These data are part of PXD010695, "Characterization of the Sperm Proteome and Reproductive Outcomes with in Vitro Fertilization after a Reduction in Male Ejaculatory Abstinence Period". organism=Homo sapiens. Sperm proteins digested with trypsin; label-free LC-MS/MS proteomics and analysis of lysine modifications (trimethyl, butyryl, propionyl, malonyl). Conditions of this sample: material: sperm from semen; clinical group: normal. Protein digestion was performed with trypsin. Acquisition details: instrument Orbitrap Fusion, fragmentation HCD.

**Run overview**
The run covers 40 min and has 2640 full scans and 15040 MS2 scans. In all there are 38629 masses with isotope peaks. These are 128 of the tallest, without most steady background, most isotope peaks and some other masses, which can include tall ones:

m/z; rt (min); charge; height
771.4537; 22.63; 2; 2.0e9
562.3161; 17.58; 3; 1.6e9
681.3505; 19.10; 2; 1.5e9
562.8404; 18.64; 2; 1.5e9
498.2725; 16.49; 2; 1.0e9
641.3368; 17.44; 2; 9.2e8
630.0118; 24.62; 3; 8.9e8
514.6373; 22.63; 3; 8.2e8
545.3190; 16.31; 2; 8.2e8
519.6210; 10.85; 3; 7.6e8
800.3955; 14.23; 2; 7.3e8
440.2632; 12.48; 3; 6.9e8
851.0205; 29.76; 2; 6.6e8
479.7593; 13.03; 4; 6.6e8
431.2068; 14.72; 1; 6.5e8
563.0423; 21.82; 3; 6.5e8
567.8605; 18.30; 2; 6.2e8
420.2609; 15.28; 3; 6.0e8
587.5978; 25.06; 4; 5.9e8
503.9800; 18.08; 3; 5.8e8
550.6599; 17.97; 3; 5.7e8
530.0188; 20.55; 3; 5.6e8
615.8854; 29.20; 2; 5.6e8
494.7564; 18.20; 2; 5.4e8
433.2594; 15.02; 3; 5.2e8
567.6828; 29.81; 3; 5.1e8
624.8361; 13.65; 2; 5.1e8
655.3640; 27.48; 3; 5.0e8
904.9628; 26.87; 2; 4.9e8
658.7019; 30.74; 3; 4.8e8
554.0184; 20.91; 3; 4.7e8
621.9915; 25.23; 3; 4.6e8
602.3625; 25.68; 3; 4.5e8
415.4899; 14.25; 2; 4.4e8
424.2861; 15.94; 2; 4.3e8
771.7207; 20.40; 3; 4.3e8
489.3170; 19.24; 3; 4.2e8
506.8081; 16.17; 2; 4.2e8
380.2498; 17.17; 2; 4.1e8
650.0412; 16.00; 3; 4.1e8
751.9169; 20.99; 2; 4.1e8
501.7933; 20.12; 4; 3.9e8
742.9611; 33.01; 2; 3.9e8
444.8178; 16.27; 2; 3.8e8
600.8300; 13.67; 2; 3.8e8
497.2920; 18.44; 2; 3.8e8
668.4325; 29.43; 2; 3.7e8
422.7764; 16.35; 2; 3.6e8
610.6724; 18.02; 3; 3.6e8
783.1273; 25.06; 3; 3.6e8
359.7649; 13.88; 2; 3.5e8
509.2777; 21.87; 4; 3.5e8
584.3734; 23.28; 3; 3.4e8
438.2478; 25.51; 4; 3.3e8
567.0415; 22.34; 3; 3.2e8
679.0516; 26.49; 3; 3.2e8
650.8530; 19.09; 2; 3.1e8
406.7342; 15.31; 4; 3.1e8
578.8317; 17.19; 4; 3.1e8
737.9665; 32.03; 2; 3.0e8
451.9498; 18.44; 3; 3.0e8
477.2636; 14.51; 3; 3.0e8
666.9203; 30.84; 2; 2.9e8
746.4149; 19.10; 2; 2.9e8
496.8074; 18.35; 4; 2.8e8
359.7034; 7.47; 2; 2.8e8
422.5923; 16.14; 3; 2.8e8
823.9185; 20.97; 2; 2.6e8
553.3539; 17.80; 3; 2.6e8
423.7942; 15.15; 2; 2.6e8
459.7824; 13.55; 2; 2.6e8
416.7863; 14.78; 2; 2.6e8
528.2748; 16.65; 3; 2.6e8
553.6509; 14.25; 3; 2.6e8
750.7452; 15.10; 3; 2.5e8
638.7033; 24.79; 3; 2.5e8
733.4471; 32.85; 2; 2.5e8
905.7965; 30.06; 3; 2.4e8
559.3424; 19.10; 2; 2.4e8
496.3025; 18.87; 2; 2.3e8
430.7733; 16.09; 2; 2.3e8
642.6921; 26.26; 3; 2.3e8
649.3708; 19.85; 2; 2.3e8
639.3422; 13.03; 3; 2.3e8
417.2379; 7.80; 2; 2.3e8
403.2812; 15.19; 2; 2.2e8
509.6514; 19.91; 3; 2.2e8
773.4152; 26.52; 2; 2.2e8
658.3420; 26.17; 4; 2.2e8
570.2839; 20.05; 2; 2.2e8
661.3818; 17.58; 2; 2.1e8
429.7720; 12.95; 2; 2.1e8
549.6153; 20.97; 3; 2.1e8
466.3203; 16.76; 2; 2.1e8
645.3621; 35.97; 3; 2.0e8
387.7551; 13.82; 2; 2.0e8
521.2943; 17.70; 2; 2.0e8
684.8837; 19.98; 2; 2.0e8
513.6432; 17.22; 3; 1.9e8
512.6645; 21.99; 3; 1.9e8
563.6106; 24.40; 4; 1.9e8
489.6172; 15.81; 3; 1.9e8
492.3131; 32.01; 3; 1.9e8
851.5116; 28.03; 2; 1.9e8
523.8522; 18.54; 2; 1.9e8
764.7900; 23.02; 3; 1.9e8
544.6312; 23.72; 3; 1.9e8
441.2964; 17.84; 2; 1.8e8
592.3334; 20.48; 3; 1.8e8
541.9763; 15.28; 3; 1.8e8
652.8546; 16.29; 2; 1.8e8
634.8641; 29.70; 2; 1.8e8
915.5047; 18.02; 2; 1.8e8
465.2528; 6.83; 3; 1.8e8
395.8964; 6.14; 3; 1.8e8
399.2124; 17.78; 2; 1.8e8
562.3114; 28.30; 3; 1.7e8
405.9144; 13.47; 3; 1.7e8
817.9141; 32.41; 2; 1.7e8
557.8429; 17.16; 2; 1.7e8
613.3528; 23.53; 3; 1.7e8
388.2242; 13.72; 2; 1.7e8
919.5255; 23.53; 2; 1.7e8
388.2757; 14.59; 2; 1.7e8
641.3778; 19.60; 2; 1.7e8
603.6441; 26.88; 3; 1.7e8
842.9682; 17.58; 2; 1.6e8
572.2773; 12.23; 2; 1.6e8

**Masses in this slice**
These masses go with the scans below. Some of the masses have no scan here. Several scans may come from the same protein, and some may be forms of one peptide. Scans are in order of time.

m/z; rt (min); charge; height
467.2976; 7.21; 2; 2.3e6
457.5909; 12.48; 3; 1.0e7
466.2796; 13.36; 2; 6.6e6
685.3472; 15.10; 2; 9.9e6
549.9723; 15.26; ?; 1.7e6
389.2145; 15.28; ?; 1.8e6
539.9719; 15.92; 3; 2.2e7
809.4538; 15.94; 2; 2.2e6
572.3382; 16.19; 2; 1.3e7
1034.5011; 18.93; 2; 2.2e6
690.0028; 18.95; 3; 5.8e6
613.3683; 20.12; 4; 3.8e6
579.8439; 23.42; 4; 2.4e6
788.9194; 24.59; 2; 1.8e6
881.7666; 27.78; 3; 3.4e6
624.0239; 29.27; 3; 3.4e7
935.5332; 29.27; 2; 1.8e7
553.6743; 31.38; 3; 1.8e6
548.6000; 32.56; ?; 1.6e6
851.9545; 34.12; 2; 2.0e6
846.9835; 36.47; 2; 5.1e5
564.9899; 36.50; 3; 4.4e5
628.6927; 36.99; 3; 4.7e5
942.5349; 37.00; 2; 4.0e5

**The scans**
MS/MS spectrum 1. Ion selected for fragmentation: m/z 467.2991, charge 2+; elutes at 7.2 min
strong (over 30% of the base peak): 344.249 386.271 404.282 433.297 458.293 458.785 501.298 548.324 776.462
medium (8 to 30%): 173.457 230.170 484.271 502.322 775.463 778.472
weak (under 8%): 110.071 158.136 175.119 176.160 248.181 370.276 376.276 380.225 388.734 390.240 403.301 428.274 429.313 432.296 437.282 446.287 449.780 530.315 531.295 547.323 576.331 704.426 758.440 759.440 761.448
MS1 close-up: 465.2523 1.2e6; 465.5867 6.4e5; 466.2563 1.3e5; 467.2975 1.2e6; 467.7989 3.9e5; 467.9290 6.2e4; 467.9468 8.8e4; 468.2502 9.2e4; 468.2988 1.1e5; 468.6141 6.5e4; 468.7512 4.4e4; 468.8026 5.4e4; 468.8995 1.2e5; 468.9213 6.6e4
Sequences that fit: no confident match

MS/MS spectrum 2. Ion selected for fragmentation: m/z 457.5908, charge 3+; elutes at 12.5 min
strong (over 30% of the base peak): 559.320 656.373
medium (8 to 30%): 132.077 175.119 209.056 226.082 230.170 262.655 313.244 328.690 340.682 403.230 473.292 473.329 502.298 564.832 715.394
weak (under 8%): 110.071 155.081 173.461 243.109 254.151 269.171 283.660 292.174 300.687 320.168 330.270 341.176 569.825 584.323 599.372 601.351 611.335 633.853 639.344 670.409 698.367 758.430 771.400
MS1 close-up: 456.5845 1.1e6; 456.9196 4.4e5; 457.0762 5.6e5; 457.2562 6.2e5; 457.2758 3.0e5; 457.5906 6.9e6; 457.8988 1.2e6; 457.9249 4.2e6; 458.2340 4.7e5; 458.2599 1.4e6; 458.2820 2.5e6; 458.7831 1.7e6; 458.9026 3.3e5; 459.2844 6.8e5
Sequences that fit: no reliable match

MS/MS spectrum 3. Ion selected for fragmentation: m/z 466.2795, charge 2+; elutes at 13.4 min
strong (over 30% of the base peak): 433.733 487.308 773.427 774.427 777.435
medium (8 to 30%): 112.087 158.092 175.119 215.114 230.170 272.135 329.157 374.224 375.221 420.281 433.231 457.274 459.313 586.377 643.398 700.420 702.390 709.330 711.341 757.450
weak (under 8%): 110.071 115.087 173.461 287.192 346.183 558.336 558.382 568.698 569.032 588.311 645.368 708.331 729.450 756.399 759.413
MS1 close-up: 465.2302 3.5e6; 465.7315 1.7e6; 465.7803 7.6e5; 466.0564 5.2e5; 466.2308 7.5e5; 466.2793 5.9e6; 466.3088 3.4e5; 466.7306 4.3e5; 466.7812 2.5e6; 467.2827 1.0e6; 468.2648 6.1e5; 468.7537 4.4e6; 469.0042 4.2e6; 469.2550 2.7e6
Sequences that fit:
#1 [TMT6plex]-GSLVGGGR 99%
From: Constitutive coactivator of PPAR-gamma-like protein 1 (FAM120A, Q9NZB2)
Peak assignments:
112.087 imm R-NH3
158.092 y1-NH3
175.119 y1
215.114 y2-NH3
230.170 tag ion
272.135 y3-NH3
287.192 b1
329.157 y4-NH3
346.183 y4
374.224 b2
457.274 p-H2O++
459.313 a3
487.308 b3
558.336 y6
558.382 a4
586.377 b4
643.398 b5
645.368 y7
700.420 b6

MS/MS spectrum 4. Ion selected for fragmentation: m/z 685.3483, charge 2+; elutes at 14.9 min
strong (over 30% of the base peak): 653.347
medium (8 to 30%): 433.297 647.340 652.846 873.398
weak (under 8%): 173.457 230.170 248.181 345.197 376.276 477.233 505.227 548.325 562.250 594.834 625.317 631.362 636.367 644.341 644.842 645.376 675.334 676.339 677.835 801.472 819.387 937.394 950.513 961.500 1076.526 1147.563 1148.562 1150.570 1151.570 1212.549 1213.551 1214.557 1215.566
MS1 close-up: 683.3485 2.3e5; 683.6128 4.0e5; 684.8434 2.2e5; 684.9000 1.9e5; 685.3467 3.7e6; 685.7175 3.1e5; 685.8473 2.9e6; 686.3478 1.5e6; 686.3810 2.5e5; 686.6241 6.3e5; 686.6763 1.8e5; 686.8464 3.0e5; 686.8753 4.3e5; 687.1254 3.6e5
Sequences that fit:
#1 [TMT6plex]-DC[Carbamidomethyl]GIM[Oxidation]DGK[TMT6plex] 90%
From: Tubulin polymerization-promoting protein family member 2 (TPPP2, P59282)
Peak assignments:
230.170 tag ion
345.197 b1
376.276 y1
433.297 y2
477.233 a2
505.227 b2
548.325 y3
562.250 b3
631.362 y4-CH4SO
647.340 a4
653.347 p-CH4SO++
675.334 b4
676.339 p-H2O++
801.472 y6-CH4SO
873.398 b6-CH4SO
937.394 b6
961.500 y7-CH4SO

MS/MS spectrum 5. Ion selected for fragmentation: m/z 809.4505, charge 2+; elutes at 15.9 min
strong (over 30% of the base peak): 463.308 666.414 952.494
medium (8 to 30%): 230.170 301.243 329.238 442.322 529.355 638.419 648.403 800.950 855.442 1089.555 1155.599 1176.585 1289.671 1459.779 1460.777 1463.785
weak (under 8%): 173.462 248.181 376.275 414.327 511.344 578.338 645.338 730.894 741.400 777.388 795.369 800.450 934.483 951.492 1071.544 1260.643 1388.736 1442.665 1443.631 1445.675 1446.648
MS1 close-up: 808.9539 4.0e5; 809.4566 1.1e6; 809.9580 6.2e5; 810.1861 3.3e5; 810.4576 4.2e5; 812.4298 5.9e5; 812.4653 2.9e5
Sequences that fit:
#1 [TMT6plex]-VISHPNYDSK[TMT6plex] 99%
From: Transmembrane protease serine 2 (TMPRSS2, O15393)
Peak assignments:
230.170 tag ion
301.243 a1
329.238 b1
376.275 y1
414.327 a2
442.322 b2
463.308 y2
511.344 b3-H2O
529.355 b3
578.338 y3
638.419 a4
645.338 y9++
648.403 b4-H2O
666.414 b4
741.400 y4
800.450 p-H2O++
800.950 p-H2O++ iso1
855.442 y5
934.483 y6-H2O
952.494 y6
1071.544 y7-H2O
1089.555 y7
1155.599 b8
1176.585 y8
1289.671 y9

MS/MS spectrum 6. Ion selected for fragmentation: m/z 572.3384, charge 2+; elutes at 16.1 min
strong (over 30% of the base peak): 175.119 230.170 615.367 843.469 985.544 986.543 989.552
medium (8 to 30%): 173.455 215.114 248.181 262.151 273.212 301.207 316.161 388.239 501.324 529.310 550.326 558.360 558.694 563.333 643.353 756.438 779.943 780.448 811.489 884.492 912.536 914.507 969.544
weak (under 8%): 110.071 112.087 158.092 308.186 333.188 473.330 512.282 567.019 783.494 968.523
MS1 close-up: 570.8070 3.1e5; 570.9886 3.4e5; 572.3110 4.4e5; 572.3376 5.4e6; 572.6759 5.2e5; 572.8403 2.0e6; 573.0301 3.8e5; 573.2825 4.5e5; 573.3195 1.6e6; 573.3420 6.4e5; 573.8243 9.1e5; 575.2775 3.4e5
Sequences that fit:
#1 [TMT6plex]-ASINPVTGR 99%
From: Chaperone Ric-8A (RIC8A, Q9NPQ8)
Peak assignments:
112.087 imm R-NH3
158.092 y1-NH3
175.119 y1
215.114 y2-NH3
230.170 tag ion
273.212 a1
301.207 b1
316.161 y3-NH3
333.188 y3
388.239 b2
473.330 a3
501.324 b3
512.282 y5-NH3
529.310 y5
563.333 p-H2O++
615.367 b4
643.353 y6
756.438 y7
783.494 a6
811.489 b6
843.469 y8
912.536 b7

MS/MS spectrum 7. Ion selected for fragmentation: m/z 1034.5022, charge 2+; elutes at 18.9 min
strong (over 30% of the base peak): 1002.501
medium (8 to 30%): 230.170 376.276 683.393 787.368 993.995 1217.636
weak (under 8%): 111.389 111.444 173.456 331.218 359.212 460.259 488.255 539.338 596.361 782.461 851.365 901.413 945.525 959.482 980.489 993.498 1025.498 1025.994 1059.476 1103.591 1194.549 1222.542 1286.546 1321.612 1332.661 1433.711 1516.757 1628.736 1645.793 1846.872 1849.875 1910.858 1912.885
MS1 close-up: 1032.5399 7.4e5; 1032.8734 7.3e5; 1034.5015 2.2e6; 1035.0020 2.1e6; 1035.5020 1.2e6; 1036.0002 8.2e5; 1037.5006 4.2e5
Sequences that fit:
#1 [TMT6plex]-EEM[Oxidation]TDNTGYVSGYK[TMT6plex] 99%
From: Tubulin polymerization-promoting protein family member 2 (TPPP2, P59282)
Peak assignments:
230.170 tag ion
331.218 a1
359.212 b1
376.276 y1
460.259 a2
488.255 b2
539.338 y2
596.361 y3
683.393 y4
782.461 y5
787.368 b5-CH4SO
851.365 b5
901.413 b6-CH4SO
945.525 y6
1002.501 p-CH4SO++
1025.498 p-H2O++
1025.994 p-NH3++
1059.476 b8-CH4SO
1103.591 y8
1217.636 y9
1222.542 b9-CH4SO
1286.546 b9
1321.612 b10-CH4SO
1332.661 y10
1433.711 y11
1516.757 y12-CH4SO
1628.736 b13-CH4SO
1645.793 y13-CH4SO

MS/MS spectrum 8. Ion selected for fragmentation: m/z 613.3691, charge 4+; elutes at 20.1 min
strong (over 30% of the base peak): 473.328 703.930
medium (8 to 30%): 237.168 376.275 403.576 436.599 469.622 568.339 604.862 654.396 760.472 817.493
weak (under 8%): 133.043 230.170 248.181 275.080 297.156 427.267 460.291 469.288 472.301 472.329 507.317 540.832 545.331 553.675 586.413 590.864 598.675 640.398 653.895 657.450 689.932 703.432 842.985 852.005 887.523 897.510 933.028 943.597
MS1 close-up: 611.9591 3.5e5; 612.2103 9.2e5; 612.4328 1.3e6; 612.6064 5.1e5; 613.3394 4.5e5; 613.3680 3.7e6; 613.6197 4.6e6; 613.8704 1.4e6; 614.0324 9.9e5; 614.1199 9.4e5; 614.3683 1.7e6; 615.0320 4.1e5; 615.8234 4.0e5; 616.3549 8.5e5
Sequences that fit:
#1 [TMT6plex]-K[TMT6plex]IQDHQVVINC[Carbamidomethyl]AIPK[TMT6plex] 99%
From: Protein enabled homolog (ENAH, Q8N8S7)
Peak assignments:
133.043 imm C(cam)
230.170 tag ion
237.168 y2++
275.080 int(NC[Carbamidomethyl])
376.275 y1
403.576 b6+++
436.599 b7+++
469.622 b8+++
472.301 b4++
473.328 y2
507.317 b9+++
540.832 b5++
545.331 b10+++
586.413 y3
598.675 b11+++
604.862 b6++
654.396 b7++
657.450 y4
703.930 b8++
760.472 b9++
817.493 p+++
897.510 b11++
933.028 b12++
943.597 b4

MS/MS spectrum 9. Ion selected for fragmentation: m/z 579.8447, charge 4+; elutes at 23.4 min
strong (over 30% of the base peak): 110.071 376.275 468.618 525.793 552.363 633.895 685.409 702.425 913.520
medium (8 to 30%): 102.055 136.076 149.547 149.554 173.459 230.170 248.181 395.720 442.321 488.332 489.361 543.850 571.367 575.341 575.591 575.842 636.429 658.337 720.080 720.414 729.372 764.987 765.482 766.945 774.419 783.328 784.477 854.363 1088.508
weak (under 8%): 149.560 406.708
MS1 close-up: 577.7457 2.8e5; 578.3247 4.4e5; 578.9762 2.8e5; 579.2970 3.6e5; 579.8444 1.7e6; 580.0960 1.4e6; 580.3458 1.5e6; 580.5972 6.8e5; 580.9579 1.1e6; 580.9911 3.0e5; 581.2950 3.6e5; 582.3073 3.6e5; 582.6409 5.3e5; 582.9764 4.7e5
Sequences that fit:
#1 [TMT6plex]-VLENVEHYQELK[TMT6plex]K[TMT6plex] 95%
From: Alpha-1,3/1,6-mannosyltransferase ALG2 (ALG2, Q9H553)
Peak assignments:
102.055 imm E
110.071 imm H
136.076 imm Y
230.170 tag ion
376.275 y1
442.321 b2
468.618 y7+++
488.332 y4++
525.793 b7++
543.850 y5-NH3++
552.363 y5++
571.367 b3
575.341 p-H2O++++
575.591 p-NH3++++
575.842 p-NH3++++ iso1
633.895 y6++
685.409 b4
702.425 y7++
766.945 y8++
784.477 b5
913.520 b6

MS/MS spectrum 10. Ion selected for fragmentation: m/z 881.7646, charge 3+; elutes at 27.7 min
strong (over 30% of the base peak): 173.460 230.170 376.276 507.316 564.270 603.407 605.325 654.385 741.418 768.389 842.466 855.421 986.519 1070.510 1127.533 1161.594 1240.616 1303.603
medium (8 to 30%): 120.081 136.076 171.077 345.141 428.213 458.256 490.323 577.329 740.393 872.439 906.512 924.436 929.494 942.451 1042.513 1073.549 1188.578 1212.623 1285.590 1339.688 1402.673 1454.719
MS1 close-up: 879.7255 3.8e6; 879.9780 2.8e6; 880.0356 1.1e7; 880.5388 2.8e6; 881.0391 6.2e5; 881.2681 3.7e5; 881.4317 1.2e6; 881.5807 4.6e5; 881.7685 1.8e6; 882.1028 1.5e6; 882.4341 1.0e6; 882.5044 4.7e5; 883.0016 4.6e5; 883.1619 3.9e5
Sequences that fit:
#1 [TMT6plex]-NNFYSSQGIVDDSGSTSFMK[TMT6plex] selected as M+1 99%
From: Transmembrane protease serine 2 (TMPRSS2, O15393)
Peak assignments:
120.081 imm F
136.076 imm Y
230.170 tag ion
376.276 y1
458.256 b2
507.316 y2
577.329 a3
605.325 b3
654.385 y3
740.393 a4
741.418 y4
768.389 b4
842.466 y5
855.421 b5
924.436 b6-H2O
929.494 y6
942.451 b6
986.519 y7
1042.513 a7
1070.510 b7
1073.549 y8
1127.533 b8
1188.578 y9
1212.623 a9
1240.616 b9
1285.590 y10-H2O
1303.603 y10
1339.688 b10
1402.673 y11
1454.719 b11

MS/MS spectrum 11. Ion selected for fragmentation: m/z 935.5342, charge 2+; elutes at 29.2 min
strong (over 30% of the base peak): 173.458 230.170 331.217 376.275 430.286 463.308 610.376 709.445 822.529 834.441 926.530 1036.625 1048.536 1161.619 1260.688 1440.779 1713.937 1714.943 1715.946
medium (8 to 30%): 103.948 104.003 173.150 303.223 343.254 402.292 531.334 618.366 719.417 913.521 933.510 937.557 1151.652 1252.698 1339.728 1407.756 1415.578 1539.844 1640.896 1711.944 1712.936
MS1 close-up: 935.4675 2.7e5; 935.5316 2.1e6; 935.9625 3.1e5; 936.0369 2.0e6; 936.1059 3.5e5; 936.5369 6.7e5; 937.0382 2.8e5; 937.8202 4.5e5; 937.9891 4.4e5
Sequences that fit:
#1 [TMT6plex]-TVTSTDVDIVFSK[TMT6plex] 99%
From: Tubulin polymerization-promoting protein family member 2 (TPPP2, P59282)
Peak assignments:
230.170 tag ion
303.223 a1
331.217 b1
376.275 y1
402.292 a2
430.286 b2
463.308 y2
531.334 b3
610.376 y3
618.366 b4
709.445 y4
719.417 b5
822.529 y5
834.441 b6
926.530 p-H2O++
933.510 b7
937.557 y6
1036.625 y7
1048.536 b8
1151.652 y8
1161.619 b9
1252.698 y9
1260.688 b10
1339.728 y10
1407.756 b11
1440.779 y11
1539.844 y12

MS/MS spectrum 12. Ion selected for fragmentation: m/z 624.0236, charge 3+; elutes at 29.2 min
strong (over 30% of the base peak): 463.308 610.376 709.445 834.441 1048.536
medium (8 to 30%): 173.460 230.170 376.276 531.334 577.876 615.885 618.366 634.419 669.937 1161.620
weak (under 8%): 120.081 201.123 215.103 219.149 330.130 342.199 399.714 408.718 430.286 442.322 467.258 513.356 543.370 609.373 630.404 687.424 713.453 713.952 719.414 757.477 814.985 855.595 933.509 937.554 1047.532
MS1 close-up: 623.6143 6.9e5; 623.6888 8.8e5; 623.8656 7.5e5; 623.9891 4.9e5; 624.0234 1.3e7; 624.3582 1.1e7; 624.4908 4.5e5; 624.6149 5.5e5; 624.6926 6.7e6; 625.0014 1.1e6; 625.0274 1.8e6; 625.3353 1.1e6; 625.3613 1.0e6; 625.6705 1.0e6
Same neutral mass as scan 11, at another charge and at about the same time. Recurring here: that scan's b7, b8, b9, y1, y2, y3, y4 and y6.
Sequences that fit:
#1 [TMT6plex]-TVTSTDVDIVFSK[TMT6plex] 99%
From: Tubulin polymerization-promoting protein family member 2 (TPPP2, P59282)
Peak assignments:
120.081 imm F
201.123 int(VT)
215.103 int(DV)
230.170 tag ion
330.130 int(DVD)
376.276 y1
430.286 b2
463.308 y2
531.334 b3
610.376 y3
618.366 b4
709.445 y4
719.414 b5
834.441 b6
933.509 b7
937.554 y6
1048.536 b8
1161.620 b9

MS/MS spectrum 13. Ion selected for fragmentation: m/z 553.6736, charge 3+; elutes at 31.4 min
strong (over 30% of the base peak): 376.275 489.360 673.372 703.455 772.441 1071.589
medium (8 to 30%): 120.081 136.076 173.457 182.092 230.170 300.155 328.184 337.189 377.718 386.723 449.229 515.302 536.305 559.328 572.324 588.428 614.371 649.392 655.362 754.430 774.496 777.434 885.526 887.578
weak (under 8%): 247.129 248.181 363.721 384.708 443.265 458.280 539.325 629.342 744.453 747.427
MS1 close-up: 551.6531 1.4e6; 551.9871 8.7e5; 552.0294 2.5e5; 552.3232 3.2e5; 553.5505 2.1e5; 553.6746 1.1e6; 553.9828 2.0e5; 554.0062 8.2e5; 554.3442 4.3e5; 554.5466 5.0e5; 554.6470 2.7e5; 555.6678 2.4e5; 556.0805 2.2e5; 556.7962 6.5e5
Sequences that fit:
#1 [TMT6plex]-EVNTVLADVIK[TMT6plex] 99%
From: VPS35 endosomal protein-sorting factor-like (VPS35L, Q7Z3J2)
Peak assignments:
230.170 tag ion
300.155 int(LAD)
328.184 int(DVI)
376.275 y1
458.280 b2
489.360 y2
572.324 b3
588.428 y3
655.362 b4-H2O
673.372 b4
703.455 y4
754.430 b5-H2O
772.441 b5
774.496 y5
885.526 b6
887.578 y6
1071.589 b8

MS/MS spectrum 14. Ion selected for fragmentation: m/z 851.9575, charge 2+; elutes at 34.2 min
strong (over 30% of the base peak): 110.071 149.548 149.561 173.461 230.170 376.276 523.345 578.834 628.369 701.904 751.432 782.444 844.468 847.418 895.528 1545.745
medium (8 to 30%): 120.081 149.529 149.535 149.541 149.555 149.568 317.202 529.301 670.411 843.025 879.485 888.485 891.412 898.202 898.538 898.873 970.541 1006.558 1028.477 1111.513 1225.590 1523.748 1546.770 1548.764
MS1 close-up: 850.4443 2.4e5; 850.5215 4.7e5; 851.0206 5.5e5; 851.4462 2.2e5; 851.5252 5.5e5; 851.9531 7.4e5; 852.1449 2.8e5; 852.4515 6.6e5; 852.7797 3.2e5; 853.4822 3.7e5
Sequences that fit:
#1 [TMT6plex]-ETC[Carbamidomethyl]LNWFFK[TMT6plex] 99%
From: VPS35 endosomal protein-sorting factor-like (VPS35L, Q7Z3J2)
Peak assignments:
120.081 imm F
230.170 tag ion
376.276 y1
523.345 y2
670.411 y3
847.418 b5
970.541 y5

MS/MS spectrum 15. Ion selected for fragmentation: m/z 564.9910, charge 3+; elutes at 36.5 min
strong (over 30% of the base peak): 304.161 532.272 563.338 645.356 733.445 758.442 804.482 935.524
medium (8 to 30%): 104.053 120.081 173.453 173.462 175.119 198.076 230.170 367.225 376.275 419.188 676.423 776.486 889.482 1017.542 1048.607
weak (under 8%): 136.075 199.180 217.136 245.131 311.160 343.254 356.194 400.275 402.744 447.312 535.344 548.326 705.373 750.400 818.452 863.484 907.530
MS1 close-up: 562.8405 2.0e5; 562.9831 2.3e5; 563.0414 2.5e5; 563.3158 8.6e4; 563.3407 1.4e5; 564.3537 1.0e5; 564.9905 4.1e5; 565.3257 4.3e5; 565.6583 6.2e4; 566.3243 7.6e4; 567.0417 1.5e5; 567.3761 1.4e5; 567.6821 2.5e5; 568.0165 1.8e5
Sequences that fit:
#1 [TMT6plex]-IGYLGAMLLLDER 99%
From: AP-1 complex subunit gamma-1 (AP1G1, O43747)
Peak assignments:
104.053 imm M
136.075 imm Y
175.119 y1
217.136 int(ML-CO)
230.170 tag ion
245.131 int(ML)
304.161 y2
343.254 b1
400.275 b2
419.188 y3
532.272 y4
535.344 a3
563.338 b3
645.356 y5
676.423 b4
733.445 b5
758.442 y6
776.486 a6
804.482 b6
889.482 y7
907.530 a7
935.524 b7
1017.542 y9
1048.607 b8

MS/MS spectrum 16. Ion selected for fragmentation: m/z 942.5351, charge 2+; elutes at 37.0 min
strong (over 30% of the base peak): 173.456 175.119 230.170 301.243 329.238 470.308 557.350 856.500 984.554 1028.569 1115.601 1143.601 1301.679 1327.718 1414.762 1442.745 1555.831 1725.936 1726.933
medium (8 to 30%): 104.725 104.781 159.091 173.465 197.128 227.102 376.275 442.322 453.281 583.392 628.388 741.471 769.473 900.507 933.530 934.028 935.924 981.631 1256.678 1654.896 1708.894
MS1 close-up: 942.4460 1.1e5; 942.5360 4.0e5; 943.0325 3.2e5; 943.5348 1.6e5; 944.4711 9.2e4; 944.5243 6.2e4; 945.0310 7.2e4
Sequences that fit:
#1 [TMT6plex]-VLDAIDQMWLPVVR 99%
From: Phosphoglycerate mutase 1 (PGAM1, P18669) (or a close relative)
Peak assignments:
159.091 imm W
175.119 y1
197.128 int(PV)
230.170 tag ion
301.243 a1
329.238 b1
442.322 b2
453.281 y4-NH3
470.308 y4
557.350 b3
583.392 y5
628.388 b4
741.471 b5
769.473 y6
856.500 b6
900.507 y7
933.530 p-H2O++
934.028 p-NH3++
984.554 b7
1028.569 y8
1115.601 b8
1143.601 y9
1256.678 y10
1301.679 b9
1327.718 y11
1414.762 b10
1442.745 y12
1555.831 y13

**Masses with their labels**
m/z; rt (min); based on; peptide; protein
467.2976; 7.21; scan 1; unassigned; -
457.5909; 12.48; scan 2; unassigned; -
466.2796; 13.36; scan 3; [TMT6plex]-GSLVGGGR; FAM120A
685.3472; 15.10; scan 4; [TMT6plex]-DC[Carbamidomethyl]GIM[Oxidation]DGK[TMT6plex]; TPPP2
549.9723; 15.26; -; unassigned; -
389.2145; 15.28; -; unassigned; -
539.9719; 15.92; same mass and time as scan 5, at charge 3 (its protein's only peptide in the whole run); [TMT6plex]-VISHPNYDSK[TMT6plex]; TMPRSS2 (rests on one peptide)
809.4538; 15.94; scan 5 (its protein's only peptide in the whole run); [TMT6plex]-VISHPNYDSK[TMT6plex]; TMPRSS2 (rests on one peptide)
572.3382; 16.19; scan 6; [TMT6plex]-ASINPVTGR; RIC8A
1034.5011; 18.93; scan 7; [TMT6plex]-EEM[Oxidation]TDNTGYVSGYK[TMT6plex]; TPPP2
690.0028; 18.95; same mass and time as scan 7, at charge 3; [TMT6plex]-EEM[Oxidation]TDNTGYVSGYK[TMT6plex]; TPPP2
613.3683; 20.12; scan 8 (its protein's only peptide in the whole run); [TMT6plex]-K[TMT6plex]IQDHQVVINC[Carbamidomethyl]AIPK[TMT6plex]; ENAH (rests on one peptide)
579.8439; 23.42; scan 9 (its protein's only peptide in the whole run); [TMT6plex]-VLENVEHYQELK[TMT6plex]K[TMT6plex]; ALG2 (rests on one peptide)
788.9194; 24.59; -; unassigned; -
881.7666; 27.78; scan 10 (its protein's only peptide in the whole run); [TMT6plex]-NNFYSSQGIVDDSGSTSFMK[TMT6plex] selected as M+1; TMPRSS2 (rests on one peptide)
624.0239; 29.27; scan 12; [TMT6plex]-TVTSTDVDIVFSK[TMT6plex]; TPPP2
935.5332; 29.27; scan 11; [TMT6plex]-TVTSTDVDIVFSK[TMT6plex]; TPPP2
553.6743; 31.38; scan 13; [TMT6plex]-EVNTVLADVIK[TMT6plex]; VPS35L
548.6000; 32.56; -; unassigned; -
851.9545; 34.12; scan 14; [TMT6plex]-ETC[Carbamidomethyl]LNWFFK[TMT6plex]; VPS35L
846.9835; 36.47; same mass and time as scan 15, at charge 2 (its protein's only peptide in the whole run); [TMT6plex]-IGYLGAMLLLDER; AP1G1 (rests on one peptide)
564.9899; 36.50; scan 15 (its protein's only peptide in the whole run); [TMT6plex]-IGYLGAMLLLDER; AP1G1 (rests on one peptide)
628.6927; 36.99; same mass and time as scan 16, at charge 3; [TMT6plex]-VLDAIDQMWLPVVR; PGAM1 (or a close relative)
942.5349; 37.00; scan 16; [TMT6plex]-VLDAIDQMWLPVVR; PGAM1 (or a close relative)

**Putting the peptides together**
- Scans 4, 7, 11 and 12: 3 peptides of Tubulin polymerization-promoting protein family member 2 (TPPP2, P59282). These scans cover residues 36-56 and 147-160 of its 170 residues.
- Scans 5 and 10: 2 peptides of Transmembrane protease serine 2 (TMPRSS2, O15393). These scans cover residues 192-211 and 331-340 of its 492 residues.
- Scans 13 and 14: 2 peptides of VPS35 endosomal protein-sorting factor-like (VPS35L, Q7Z3J2). These scans cover residues 275-283 and 521-531 of its 963 residues.